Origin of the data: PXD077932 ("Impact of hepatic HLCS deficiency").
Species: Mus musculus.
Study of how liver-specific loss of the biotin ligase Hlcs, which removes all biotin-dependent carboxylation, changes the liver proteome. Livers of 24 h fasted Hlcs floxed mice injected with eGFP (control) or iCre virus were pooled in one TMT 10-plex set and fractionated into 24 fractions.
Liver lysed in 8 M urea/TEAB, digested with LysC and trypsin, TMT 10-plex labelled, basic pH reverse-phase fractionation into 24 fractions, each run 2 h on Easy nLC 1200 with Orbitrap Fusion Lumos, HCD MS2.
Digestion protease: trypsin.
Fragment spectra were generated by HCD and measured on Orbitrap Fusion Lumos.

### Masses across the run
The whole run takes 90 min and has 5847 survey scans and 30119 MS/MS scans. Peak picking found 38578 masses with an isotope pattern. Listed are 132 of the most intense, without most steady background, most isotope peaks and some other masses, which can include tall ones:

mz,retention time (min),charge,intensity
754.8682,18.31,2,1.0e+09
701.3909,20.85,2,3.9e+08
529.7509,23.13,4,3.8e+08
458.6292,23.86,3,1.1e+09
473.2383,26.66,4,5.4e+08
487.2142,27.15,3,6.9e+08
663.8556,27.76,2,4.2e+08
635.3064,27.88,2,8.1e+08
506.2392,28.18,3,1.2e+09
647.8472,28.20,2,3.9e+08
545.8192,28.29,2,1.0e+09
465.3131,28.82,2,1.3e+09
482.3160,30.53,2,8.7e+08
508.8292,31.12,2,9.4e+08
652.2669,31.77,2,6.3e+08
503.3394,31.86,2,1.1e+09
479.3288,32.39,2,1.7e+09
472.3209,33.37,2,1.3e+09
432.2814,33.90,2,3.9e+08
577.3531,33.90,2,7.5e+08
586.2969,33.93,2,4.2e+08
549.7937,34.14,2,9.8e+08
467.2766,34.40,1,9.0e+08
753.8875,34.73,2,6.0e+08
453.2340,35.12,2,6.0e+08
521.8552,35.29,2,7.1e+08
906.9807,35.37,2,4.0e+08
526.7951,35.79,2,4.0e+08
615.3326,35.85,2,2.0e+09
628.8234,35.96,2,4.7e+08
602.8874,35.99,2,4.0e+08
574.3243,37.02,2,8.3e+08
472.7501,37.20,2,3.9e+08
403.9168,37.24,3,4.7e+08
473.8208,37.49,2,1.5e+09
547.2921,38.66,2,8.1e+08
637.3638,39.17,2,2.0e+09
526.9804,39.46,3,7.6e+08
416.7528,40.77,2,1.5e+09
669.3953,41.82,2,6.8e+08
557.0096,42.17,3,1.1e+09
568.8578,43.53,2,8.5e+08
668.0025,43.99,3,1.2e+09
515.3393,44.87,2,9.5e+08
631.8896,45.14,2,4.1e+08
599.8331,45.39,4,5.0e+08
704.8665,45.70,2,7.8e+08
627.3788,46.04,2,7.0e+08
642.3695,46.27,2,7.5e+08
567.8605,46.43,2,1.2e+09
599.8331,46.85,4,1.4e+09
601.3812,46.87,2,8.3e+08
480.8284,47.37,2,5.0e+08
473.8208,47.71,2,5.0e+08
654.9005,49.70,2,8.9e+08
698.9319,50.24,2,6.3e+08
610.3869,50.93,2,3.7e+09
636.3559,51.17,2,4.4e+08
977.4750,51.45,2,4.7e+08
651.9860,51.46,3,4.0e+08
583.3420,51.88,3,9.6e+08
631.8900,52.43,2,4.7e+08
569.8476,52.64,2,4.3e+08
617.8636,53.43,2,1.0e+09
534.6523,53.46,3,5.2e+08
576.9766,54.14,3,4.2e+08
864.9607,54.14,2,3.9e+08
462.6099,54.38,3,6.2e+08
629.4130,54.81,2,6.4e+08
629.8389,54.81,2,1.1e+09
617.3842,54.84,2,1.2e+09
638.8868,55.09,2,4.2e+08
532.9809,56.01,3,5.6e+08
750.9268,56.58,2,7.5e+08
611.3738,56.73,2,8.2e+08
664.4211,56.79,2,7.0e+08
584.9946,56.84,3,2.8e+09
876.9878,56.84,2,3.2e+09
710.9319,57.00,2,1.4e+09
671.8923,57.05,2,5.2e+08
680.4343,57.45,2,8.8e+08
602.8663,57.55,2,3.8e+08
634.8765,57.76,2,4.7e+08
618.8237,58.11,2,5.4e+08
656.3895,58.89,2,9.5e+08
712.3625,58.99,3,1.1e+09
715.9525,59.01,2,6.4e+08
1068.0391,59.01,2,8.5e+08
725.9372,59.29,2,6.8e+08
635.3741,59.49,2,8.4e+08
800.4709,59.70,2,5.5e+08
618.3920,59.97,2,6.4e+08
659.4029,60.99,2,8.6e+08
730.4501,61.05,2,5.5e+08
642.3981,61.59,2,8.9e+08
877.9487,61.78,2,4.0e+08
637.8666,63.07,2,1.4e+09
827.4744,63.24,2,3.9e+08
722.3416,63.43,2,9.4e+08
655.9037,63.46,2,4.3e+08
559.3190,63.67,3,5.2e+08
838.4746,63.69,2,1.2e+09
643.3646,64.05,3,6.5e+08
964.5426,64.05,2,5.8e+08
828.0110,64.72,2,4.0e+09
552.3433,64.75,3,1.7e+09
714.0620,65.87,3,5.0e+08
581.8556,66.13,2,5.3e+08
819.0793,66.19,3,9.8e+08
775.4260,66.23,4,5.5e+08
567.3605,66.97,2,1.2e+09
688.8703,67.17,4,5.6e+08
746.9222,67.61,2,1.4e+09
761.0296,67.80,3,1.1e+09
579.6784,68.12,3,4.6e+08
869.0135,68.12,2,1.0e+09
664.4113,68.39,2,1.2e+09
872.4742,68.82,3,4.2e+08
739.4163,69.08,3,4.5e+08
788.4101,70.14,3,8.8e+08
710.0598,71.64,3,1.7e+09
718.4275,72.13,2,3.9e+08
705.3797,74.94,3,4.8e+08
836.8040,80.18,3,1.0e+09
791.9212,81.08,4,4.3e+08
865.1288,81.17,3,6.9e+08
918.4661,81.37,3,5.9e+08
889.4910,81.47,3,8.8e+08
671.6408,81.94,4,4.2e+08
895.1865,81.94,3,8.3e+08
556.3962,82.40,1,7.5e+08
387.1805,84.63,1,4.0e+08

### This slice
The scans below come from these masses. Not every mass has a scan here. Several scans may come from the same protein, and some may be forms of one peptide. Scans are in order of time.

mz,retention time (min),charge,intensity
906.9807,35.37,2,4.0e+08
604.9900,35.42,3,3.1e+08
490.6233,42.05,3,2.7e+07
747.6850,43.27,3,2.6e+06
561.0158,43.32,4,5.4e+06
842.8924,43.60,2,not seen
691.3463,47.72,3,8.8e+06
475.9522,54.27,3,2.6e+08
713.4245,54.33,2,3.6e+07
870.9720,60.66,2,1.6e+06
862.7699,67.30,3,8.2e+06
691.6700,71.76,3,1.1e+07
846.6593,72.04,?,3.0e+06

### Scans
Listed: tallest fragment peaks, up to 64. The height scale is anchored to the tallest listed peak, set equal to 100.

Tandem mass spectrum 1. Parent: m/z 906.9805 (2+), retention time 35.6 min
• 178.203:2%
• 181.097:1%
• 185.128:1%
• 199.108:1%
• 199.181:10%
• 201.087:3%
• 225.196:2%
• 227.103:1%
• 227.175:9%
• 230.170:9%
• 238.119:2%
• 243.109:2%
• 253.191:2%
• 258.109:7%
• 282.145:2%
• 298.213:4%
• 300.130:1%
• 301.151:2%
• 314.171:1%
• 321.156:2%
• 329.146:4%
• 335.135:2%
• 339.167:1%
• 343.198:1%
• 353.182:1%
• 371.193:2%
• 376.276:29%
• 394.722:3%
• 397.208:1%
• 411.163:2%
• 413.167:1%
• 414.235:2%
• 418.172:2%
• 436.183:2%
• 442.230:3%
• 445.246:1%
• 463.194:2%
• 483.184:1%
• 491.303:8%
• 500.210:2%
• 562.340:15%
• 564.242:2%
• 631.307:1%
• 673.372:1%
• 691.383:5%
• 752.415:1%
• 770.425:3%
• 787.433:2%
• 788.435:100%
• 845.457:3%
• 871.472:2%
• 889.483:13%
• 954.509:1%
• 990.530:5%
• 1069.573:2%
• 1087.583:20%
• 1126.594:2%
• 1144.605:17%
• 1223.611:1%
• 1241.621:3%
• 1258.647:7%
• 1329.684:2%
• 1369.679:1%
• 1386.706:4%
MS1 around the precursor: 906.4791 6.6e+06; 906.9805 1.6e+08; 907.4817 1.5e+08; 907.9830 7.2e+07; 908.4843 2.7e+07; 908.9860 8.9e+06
Putative IDs:
1) IIAEGANGPTTPEADK[+229.1629], confident
Protein: Glutamate dehydrogenase 1, mitochondrial (Glud1, P26443)
Peak labels: internal PT-H2O at 181.097, internal IA at 185.128, internal PT at 199.108, a2 at 199.181, internal AE at 201.087, internal PE at 227.103, b2 at 227.175, cleaved tag at 230.170, internal GAN at 243.109, internal AEG at 258.109, b3 at 298.213, internal GANG at 300.130, internal IAE at 314.171, internal AEGA at 329.146, internal IAEG at 371.193, y1 at 376.276, internal PTTP at 397.208, internal PEAD at 413.167, y2 at 491.303, y3 at 562.340, y4-H2O at 673.372, y4 at 691.383, y5-H2O at 770.425, y5 at 788.435, y6-H2O at 871.472, y6 at 889.483, y7 at 990.530, y8-H2O at 1069.573, y8 at 1087.583, y9-H2O at 1126.594, y9 at 1144.605, y10-NH3 at 1241.621, y10 at 1258.647, y11 at 1329.684, y12-NH3 at 1369.679, y12 at 1386.706

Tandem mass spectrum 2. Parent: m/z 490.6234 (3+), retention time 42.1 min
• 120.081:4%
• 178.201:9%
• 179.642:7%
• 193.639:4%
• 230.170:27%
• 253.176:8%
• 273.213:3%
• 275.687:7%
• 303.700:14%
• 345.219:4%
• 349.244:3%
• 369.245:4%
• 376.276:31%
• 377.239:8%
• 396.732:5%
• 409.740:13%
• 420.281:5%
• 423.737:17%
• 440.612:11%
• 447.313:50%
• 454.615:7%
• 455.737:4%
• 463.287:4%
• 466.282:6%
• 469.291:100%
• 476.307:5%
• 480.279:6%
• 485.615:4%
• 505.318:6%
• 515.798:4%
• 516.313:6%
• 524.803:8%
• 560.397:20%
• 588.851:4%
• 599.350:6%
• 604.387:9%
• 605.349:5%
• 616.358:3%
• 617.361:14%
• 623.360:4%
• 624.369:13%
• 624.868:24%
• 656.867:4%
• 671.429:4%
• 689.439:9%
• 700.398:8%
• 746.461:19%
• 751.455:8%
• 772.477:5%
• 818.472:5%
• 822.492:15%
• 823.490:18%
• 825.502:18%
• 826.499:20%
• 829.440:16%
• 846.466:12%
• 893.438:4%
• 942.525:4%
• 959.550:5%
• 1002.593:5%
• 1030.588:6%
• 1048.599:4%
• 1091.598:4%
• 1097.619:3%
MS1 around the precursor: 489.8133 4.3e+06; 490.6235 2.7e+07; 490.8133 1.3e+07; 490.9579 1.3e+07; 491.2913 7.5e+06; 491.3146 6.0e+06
Putative IDs:
1) [+229.1629]-RFTM[+15.9949]ELAK[+229.1629], confident
Protein: Glutamate dehydrogenase 1, mitochondrial (Glud1, P26443)
Peak labels: imm F at 120.081, b1²⁺ at 193.639, cleaved tag at 230.170, y1 at 376.276, y5-H2O²⁺ at 409.740, y2 at 447.313, b5²⁺ at 455.737, precursor-CH4SO³⁺ at 469.291, b2-NH3 at 516.313, y3 at 560.397, b3-NH3 at 617.361, y4-H2O at 671.429, y4 at 689.439, y5-CH4SO at 772.477, y5-H2O at 818.472, b5-CH4SO at 846.466, b5-NH3 at 893.438, b6-CH4SO at 959.550, b7-CH4SO at 1030.588

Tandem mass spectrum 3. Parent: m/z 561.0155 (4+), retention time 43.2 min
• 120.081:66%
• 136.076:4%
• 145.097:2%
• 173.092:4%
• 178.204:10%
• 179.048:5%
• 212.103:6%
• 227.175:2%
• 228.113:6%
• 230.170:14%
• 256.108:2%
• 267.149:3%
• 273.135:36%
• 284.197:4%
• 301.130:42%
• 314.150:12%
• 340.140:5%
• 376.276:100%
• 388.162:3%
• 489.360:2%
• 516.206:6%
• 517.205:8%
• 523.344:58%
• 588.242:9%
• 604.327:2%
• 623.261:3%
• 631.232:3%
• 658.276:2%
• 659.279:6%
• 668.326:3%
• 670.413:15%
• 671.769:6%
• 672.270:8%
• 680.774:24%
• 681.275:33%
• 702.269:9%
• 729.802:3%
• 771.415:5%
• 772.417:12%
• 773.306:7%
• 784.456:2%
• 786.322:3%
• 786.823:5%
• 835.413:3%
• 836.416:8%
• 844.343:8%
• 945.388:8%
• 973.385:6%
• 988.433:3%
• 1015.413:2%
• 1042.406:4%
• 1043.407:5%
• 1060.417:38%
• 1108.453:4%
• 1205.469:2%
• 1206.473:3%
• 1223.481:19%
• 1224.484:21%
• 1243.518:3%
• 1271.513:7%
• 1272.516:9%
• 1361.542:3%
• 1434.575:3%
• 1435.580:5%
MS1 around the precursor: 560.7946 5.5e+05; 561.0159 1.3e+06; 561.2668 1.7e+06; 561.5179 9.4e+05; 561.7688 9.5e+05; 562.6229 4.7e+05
Putative IDs:
1) HYSEAAADREDDPNFFK[+229.1629], confident
Protein: Glutamate dehydrogenase 1, mitochondrial (Glud1, P26443)
Peak labels: imm F at 120.081, imm Y at 136.076, internal PN at 212.103, cleaved tag at 230.170, a2 at 273.135, b2 at 301.130, y1 at 376.276, b3 at 388.162, internal DRED at 516.206, b4 at 517.205, y2 at 523.344, b5 at 588.242, b11²⁺ at 623.261, b6 at 659.279, y3 at 670.413, b12-H2O²⁺ at 671.769, b12-H2O²⁺ 13C at 672.270, b12²⁺ at 680.774, b12²⁺ 13C at 681.275, y4 at 784.456, b14²⁺ at 786.322, b14²⁺ 13C at 786.823

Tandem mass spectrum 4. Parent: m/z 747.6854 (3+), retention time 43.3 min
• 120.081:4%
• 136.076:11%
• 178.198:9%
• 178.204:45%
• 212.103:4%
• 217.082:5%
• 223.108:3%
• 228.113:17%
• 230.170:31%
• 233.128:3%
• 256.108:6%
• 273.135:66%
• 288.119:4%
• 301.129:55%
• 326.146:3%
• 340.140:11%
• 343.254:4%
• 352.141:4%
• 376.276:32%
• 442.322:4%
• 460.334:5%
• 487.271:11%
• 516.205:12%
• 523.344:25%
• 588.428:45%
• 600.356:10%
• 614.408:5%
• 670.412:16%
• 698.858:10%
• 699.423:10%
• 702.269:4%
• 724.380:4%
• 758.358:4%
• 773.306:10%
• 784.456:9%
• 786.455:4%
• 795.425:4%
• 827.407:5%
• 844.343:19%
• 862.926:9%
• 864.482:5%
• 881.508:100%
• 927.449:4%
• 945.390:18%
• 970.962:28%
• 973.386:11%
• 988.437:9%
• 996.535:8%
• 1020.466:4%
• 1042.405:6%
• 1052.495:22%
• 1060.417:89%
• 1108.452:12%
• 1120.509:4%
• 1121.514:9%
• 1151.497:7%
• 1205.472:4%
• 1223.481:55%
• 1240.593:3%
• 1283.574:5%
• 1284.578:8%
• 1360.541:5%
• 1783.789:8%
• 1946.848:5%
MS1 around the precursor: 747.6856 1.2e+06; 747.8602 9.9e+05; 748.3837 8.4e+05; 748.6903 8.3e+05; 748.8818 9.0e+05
Same neutral mass as scan 3, in a different charge state and at about the same time. Recurring here: scan 3's b2, y1, y2, y3 and y4.
Putative IDs:
1) HYSEAAADREDDPNFFK[+229.1629], confident
Protein: Glutamate dehydrogenase 1, mitochondrial (Glud1, P26443)
Peak labels: imm F at 120.081, imm Y at 136.076, internal PN at 212.103, internal SE at 217.082, cleaved tag at 230.170, a2 at 273.135, internal SEA at 288.119, b2 at 301.129, y1 at 376.276, internal DRED at 516.205, y2 at 523.344, y3 at 670.412, y9²⁺ at 698.858, y4 at 784.456, y12²⁺ at 827.407, y13²⁺ at 862.926, y5-NH3 at 864.482, y5 at 881.508, y14²⁺ at 927.449, y15²⁺ at 970.962, y6 at 996.535, y16²⁺ at 1052.495, b12 at 1360.541

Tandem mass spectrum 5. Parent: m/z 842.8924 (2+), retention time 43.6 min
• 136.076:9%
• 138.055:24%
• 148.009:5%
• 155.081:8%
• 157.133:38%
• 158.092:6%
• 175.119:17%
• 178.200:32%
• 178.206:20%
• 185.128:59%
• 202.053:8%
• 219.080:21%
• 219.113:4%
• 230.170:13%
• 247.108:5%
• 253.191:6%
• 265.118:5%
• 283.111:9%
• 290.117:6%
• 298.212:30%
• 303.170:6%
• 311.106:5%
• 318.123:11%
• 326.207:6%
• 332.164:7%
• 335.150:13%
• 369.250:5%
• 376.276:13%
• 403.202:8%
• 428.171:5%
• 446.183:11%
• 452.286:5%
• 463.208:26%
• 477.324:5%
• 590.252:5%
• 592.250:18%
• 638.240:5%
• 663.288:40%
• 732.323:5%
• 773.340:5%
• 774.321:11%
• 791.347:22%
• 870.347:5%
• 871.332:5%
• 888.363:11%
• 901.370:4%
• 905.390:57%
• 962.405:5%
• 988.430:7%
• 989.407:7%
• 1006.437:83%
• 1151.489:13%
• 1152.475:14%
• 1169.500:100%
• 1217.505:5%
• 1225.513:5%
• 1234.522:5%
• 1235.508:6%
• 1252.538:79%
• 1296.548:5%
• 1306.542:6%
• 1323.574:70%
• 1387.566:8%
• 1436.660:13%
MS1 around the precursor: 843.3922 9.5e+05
Putative IDs:
1) ALLAM[+15.9949]YTNQAEQC[+57.0215]R, confident
Protein: Signal recognition particle subunit SRP72 (Srp72, F8VQC1)
Peak labels: imm Y at 136.076, a2 at 157.133, y1-NH3 at 158.092, y1 at 175.119, b2 at 185.128, internal AM[+15.9949] at 219.080, internal YT-H2O at 247.108, internal YT at 265.118, internal M[+15.9949]Y-CO at 283.111, b3 at 298.212, internal M[+15.9949]Y at 311.106, y2-NH3 at 318.123, internal LAM[+15.9949] at 332.164, y2 at 335.150, b4 at 369.250, y3-NH3 at 446.183, b5-CH4SO at 452.286, y3 at 463.208, y4 at 592.250, y5 at 663.288, y6-H2O at 773.340, y6-NH3 at 774.321, y6 at 791.347, y7-NH3 at 888.363, y7 at 905.390, y8-H2O at 988.430, y8-NH3 at 989.407, y8 at 1006.437, y9-H2O at 1151.489, y9-NH3 at 1152.475, y9 at 1169.500, y10-CH4SO at 1252.538, y11-CH4SO at 1323.574, y11 at 1387.566, y12-CH4SO at 1436.660

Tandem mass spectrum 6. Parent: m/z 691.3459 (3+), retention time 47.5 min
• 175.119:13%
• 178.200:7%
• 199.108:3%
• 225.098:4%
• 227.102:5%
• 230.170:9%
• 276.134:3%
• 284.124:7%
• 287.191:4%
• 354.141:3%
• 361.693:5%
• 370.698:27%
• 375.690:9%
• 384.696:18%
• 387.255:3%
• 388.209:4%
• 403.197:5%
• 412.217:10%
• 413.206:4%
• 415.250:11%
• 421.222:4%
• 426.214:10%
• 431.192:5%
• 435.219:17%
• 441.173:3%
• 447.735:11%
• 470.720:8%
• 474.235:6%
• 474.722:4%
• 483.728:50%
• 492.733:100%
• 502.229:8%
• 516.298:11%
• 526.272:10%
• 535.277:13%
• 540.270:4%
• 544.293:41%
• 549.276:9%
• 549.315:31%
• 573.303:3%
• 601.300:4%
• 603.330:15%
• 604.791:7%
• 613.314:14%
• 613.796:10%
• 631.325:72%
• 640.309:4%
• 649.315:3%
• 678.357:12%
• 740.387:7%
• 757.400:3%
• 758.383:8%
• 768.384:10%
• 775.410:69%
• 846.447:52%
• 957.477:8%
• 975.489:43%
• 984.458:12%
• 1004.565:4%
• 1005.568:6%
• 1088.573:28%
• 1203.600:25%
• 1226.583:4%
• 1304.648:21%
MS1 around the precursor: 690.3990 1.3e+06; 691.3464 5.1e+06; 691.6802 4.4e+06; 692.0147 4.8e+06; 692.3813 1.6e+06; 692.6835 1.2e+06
Putative IDs:
1) [+229.1629]-GQESHTDIEAPEGFAVR, confident
Protein: Complement C1r subcomponent-like protein (C1rl, Q3UZ09)
Peak labels: y1 at 175.119, internal PE-CO at 199.108, internal SH at 225.098, internal PE at 227.102, cleaved tag at 230.170, internal GFA at 276.134, internal PEG at 284.124, b1 at 287.191, internal ESH at 354.141, b5-H2O²⁺ at 375.690, b5²⁺ at 384.696, a2 at 387.255, y7²⁺ at 388.209, b2 at 415.250, b6-H2O²⁺ at 426.214, internal PEGF at 431.192, b6²⁺ at 435.219, internal SHTD at 441.173, b7-H2O²⁺ at 483.728, b7²⁺ at 492.733, internal PEGFA at 502.229, a3 at 516.298, b8-H2O²⁺ at 540.270, b3 at 544.293, b8²⁺ at 549.276, y5 at 549.315, internal PEGFAV at 601.300, a4 at 603.330, b9-H2O²⁺ at 604.791, b4-H2O at 613.314, b9²⁺ at 613.796, b4 at 631.325, b10-H2O²⁺ at 640.309, b10²⁺ at 649.315, y6 at 678.357, a5 at 740.387, y7-H2O at 757.400, y7-NH3 at 758.383, b5 at 768.384, y7 at 775.410, y8 at 846.447, y9-H2O at 957.477, y9 at 975.489, b7 at 984.458, y10 at 1088.573, y11 at 1203.600, b9 at 1226.583, y12 at 1304.648

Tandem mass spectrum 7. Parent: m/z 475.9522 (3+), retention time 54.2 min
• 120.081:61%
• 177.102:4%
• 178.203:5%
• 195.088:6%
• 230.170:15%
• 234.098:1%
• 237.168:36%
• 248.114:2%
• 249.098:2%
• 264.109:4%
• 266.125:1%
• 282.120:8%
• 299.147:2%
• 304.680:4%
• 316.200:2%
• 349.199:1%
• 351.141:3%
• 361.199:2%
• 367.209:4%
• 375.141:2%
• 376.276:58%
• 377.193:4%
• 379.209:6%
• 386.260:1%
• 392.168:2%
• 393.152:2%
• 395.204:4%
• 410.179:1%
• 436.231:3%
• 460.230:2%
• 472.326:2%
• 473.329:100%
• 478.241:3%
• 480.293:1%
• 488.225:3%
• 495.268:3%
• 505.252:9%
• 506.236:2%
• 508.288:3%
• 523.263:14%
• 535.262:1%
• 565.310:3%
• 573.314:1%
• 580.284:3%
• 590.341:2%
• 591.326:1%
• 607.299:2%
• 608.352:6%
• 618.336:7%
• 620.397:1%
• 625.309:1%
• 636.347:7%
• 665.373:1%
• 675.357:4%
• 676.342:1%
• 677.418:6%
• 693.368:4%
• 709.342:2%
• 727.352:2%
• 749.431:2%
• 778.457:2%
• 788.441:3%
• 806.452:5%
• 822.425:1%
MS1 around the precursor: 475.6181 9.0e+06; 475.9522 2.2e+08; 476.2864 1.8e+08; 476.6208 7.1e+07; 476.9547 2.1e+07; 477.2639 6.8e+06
Putative IDs:
1) LQHGSILGFPK[+229.1629], confident
Protein: Glutamate dehydrogenase 1, mitochondrial (Glud1, P26443)
Peak labels: imm F at 120.081, internal HG at 195.088, cleaved tag at 230.170, y2²⁺ at 237.168, internal HGS-H2O at 264.109, internal QH at 266.125, internal HGS at 282.120, b3-H2O at 361.199, y1 at 376.276, b3 at 379.209, internal HGSI at 395.204, internal QHGS at 410.179, b4 at 436.231, y2 at 473.329, a5 at 495.268, b5-H2O at 505.252, b5-NH3 at 506.236, b5 at 523.263, a6 at 608.352, b6-H2O at 618.336, y3 at 620.397, b6 at 636.347, y4 at 677.418, b7 at 749.431, a8 at 778.457, b8-H2O at 788.441, b8 at 806.452

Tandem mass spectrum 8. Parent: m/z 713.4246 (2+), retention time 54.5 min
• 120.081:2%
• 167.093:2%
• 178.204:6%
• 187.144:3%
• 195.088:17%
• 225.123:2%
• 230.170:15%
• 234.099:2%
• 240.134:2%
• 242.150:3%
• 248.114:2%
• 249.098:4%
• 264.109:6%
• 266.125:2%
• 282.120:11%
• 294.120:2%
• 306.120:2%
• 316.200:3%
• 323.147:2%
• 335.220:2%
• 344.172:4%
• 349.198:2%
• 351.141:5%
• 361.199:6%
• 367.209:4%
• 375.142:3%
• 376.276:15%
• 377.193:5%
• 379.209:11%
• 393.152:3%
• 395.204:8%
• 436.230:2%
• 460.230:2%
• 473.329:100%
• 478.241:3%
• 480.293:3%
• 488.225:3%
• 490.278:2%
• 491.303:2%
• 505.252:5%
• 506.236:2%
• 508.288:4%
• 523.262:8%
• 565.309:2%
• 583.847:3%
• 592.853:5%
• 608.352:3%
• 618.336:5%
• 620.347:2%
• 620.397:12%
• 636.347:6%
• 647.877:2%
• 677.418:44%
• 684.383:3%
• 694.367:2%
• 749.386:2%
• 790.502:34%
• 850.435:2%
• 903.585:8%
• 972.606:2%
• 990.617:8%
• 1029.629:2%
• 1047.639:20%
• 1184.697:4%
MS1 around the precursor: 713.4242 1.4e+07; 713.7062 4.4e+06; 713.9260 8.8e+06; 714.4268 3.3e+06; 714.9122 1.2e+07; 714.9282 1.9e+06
Same neutral mass as scan 7, at another charge and at about the same time. Recurring here: that scan's b3, b4, b5, b6, y1, y2, y3 and y4.
Putative IDs:
1) LQHGSILGFPK[+229.1629], confident
Protein: Glutamate dehydrogenase 1, mitochondrial (Glud1, P26443)
Peak labels: imm F at 120.081, internal HG-CO at 167.093, internal HG at 195.088, b2-NH3 at 225.123, cleaved tag at 230.170, b2 at 242.150, internal HGS-H2O at 264.109, internal QH at 266.125, internal HGS at 282.120, internal QHG at 323.147, b3-H2O at 361.199, y1 at 376.276, b3 at 379.209, internal HGSI at 395.204, b4 at 436.230, y2 at 473.329, b5-H2O at 505.252, b5-NH3 at 506.236, b5 at 523.262, y9-H2O²⁺ at 583.847, y9²⁺ at 592.853, a6 at 608.352, b6-H2O at 618.336, y3 at 620.397, b6 at 636.347, y10-H2O²⁺ at 647.877, y4 at 677.418, y5 at 790.502, y6 at 903.585, y7-H2O at 972.606, y7 at 990.617, y8-H2O at 1029.629, y8 at 1047.639, y9 at 1184.697

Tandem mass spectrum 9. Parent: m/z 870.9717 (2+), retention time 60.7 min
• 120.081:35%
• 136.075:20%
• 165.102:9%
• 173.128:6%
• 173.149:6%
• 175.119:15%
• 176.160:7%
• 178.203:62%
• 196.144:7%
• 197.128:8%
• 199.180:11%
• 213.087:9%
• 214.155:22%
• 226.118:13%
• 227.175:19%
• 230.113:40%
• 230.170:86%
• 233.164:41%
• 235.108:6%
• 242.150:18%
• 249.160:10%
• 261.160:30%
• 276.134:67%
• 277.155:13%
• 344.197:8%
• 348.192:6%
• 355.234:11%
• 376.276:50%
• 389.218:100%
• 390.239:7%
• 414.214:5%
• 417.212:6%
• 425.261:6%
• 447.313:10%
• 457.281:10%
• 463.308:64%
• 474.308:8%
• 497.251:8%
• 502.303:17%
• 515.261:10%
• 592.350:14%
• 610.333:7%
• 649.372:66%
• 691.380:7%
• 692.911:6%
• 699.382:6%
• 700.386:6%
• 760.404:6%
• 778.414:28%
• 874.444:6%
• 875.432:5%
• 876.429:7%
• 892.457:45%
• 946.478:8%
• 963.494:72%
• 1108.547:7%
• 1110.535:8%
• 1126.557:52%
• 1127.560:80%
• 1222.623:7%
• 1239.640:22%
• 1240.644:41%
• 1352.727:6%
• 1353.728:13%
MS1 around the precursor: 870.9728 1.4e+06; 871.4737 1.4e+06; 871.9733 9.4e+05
Putative IDs:
1) IFQILYANEGESK[+229.1629], confident
Protein: Rho-associated protein kinase 2 (Rock2, P70336)
Peak labels: imm F at 120.081, imm Y at 136.075, internal IL-CO at 199.180, internal QI-CO at 214.155, internal IL at 227.175, cleaved tag at 230.170, a2 at 233.164, internal YA at 235.108, internal QI at 242.150, internal LY-CO at 249.160, b2 at 261.160, internal FQ at 276.134, internal LY at 277.155, internal LYA at 348.192, internal QIL at 355.234, y1 at 376.276, b3 at 389.218, internal ILY at 390.239, y2 at 463.308, a4 at 474.308, b4 at 502.303, y3 at 592.350, y4 at 649.372, y5-H2O at 760.404, y5 at 778.414, y6-H2O at 874.444, y6-NH3 at 875.432, y6 at 892.457, y7 at 963.494, y8-H2O at 1108.547, y8 at 1126.557, y9-NH3 at 1222.623, y9 at 1239.640, y10 at 1352.727

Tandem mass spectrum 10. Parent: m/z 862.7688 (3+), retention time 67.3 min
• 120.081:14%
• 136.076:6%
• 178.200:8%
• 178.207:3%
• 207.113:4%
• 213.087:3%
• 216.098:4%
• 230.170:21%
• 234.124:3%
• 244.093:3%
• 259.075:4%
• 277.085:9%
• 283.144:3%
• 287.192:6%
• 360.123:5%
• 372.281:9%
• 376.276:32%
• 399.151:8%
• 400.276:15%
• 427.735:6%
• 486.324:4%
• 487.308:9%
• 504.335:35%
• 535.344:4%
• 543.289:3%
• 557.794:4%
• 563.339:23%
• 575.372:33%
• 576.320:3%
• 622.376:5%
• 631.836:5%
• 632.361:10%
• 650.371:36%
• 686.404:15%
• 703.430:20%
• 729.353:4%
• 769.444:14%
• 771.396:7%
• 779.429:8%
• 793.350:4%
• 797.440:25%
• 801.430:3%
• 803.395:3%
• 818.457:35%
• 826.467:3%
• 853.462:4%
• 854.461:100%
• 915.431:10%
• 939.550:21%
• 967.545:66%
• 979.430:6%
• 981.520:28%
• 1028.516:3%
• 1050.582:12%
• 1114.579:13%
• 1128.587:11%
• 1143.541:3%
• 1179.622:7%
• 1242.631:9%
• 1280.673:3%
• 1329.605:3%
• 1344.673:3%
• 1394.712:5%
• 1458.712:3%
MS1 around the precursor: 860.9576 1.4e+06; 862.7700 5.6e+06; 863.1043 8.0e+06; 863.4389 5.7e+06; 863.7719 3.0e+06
Putative IDs:
1) [+229.1629]-GIYSFGLM[+15.9949]ETNFYDQAQK[+229.1629], confident
Protein: Tetratricopeptide repeat protein 38 (Ttc38, A3KMP2)
Peak labels: imm F at 120.081, imm Y at 136.076, internal TN at 216.098, cleaved tag at 230.170, internal DQ at 244.093, internal M[+15.9949]E-H2O at 259.075, internal M[+15.9949]E at 277.085, b1 at 287.192, a2 at 372.281, y1 at 376.276, b2 at 400.276, y2-H2O at 486.324, y2-NH3 at 487.308, y2 at 504.335, a3 at 535.344, b3 at 563.339, y3 at 575.372, a4 at 622.376, b4-H2O at 632.361, b4 at 650.371, y4-NH3 at 686.404, y4 at 703.430, a5 at 769.444, b5-H2O at 779.429, b5 at 797.440, y5-NH3 at 801.430, y5 at 818.457, a6 at 826.467, b6 at 854.461, a7 at 939.550, b7 at 967.545, y6 at 981.520, b8-CH4SO at 1050.582, b8 at 1114.579, y7 at 1128.587, b9-CH4SO at 1179.622, y8 at 1242.631, b10-CH4SO at 1280.673, b10 at 1344.673, b11-CH4SO at 1394.712, b11 at 1458.712

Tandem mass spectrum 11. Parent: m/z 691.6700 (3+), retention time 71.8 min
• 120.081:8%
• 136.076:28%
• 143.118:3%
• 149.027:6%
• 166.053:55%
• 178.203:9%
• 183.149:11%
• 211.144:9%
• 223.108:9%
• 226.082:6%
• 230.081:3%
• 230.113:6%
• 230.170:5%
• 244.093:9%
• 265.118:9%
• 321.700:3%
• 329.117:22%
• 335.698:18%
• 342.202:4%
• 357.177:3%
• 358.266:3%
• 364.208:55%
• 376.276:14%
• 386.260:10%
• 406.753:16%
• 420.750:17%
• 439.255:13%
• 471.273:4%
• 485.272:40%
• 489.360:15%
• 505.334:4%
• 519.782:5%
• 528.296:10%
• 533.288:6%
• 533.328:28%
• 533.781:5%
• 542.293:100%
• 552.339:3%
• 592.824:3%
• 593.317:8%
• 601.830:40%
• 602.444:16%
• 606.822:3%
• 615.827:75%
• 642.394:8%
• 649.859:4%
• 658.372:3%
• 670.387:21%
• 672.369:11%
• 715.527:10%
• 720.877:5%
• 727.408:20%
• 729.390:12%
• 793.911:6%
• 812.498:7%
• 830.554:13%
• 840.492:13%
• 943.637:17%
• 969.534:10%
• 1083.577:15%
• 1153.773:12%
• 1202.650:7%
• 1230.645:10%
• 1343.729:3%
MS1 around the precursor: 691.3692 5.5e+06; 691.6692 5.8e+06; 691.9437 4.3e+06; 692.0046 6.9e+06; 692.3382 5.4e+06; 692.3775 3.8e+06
Putative IDs:
1) [+229.1629]-GVFHGIENFINEASYM[+15.9949], confident
Protein: Glutamate dehydrogenase 1, mitochondrial (Glud1, P26443)
Peak labels: imm F at 120.081, imm Y at 136.076, y1 at 166.053, internal EN-H2O at 226.082, cleaved tag at 230.170, internal EN at 244.093, y2-CH4SO at 265.118, y2 at 329.117, b4²⁺ at 335.698, internal IEN at 357.177, a2 at 358.266, b5²⁺ at 364.208, b2 at 386.260, b6²⁺ at 420.750, b7²⁺ at 485.272, a3 at 505.334, b8-H2O²⁺ at 533.288, b3 at 533.328, b8-NH3²⁺ at 533.781, b8²⁺ at 542.293, b9-H2O²⁺ at 606.822, b9²⁺ at 615.827, a4 at 642.394, b4 at 670.387, b10²⁺ at 672.369, b11-NH3²⁺ at 720.877, b5 at 727.408, b11²⁺ at 729.390, b12²⁺ at 793.911, a6 at 812.498, b6 at 840.492, b7 at 969.534, b8 at 1083.577, a9 at 1202.650, b9 at 1230.645, b10 at 1343.729

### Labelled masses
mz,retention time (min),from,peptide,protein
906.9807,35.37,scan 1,IIAEGANGPTTPEADK[+229.1629],Glud1
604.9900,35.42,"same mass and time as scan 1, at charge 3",IIAEGANGPTTPEADK[+229.1629],Glud1
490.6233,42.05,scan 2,[+229.1629]-RFTM[+15.9949]ELAK[+229.1629],Glud1
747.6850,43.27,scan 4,HYSEAAADREDDPNFFK[+229.1629],Glud1
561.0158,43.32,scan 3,HYSEAAADREDDPNFFK[+229.1629],Glud1
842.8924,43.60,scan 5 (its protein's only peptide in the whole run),ALLAM[+15.9949]YTNQAEQC[+57.0215]R,Srp72 (rests on one peptide)
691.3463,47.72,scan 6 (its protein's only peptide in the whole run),[+229.1629]-GQESHTDIEAPEGFAVR,C1rl (rests on one peptide)
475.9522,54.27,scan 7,LQHGSILGFPK[+229.1629],Glud1
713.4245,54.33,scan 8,LQHGSILGFPK[+229.1629],Glud1
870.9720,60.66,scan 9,IFQILYANEGESK[+229.1629],Rock2
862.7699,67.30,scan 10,[+229.1629]-GIYSFGLM[+15.9949]ETNFYDQAQK[+229.1629],Ttc38
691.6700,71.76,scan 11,[+229.1629]-GVFHGIENFINEASYM[+15.9949],Glud1
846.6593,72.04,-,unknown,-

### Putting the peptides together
- Scans 1, 2, 3, 4, 7, 8 and 11: 5 peptides of Glutamate dehydrogenase 1, mitochondrial (Glud1, P26443). These scans cover residues 52-68, 204-211, 275-290, 353-363 and 400-415 of its 558 residues.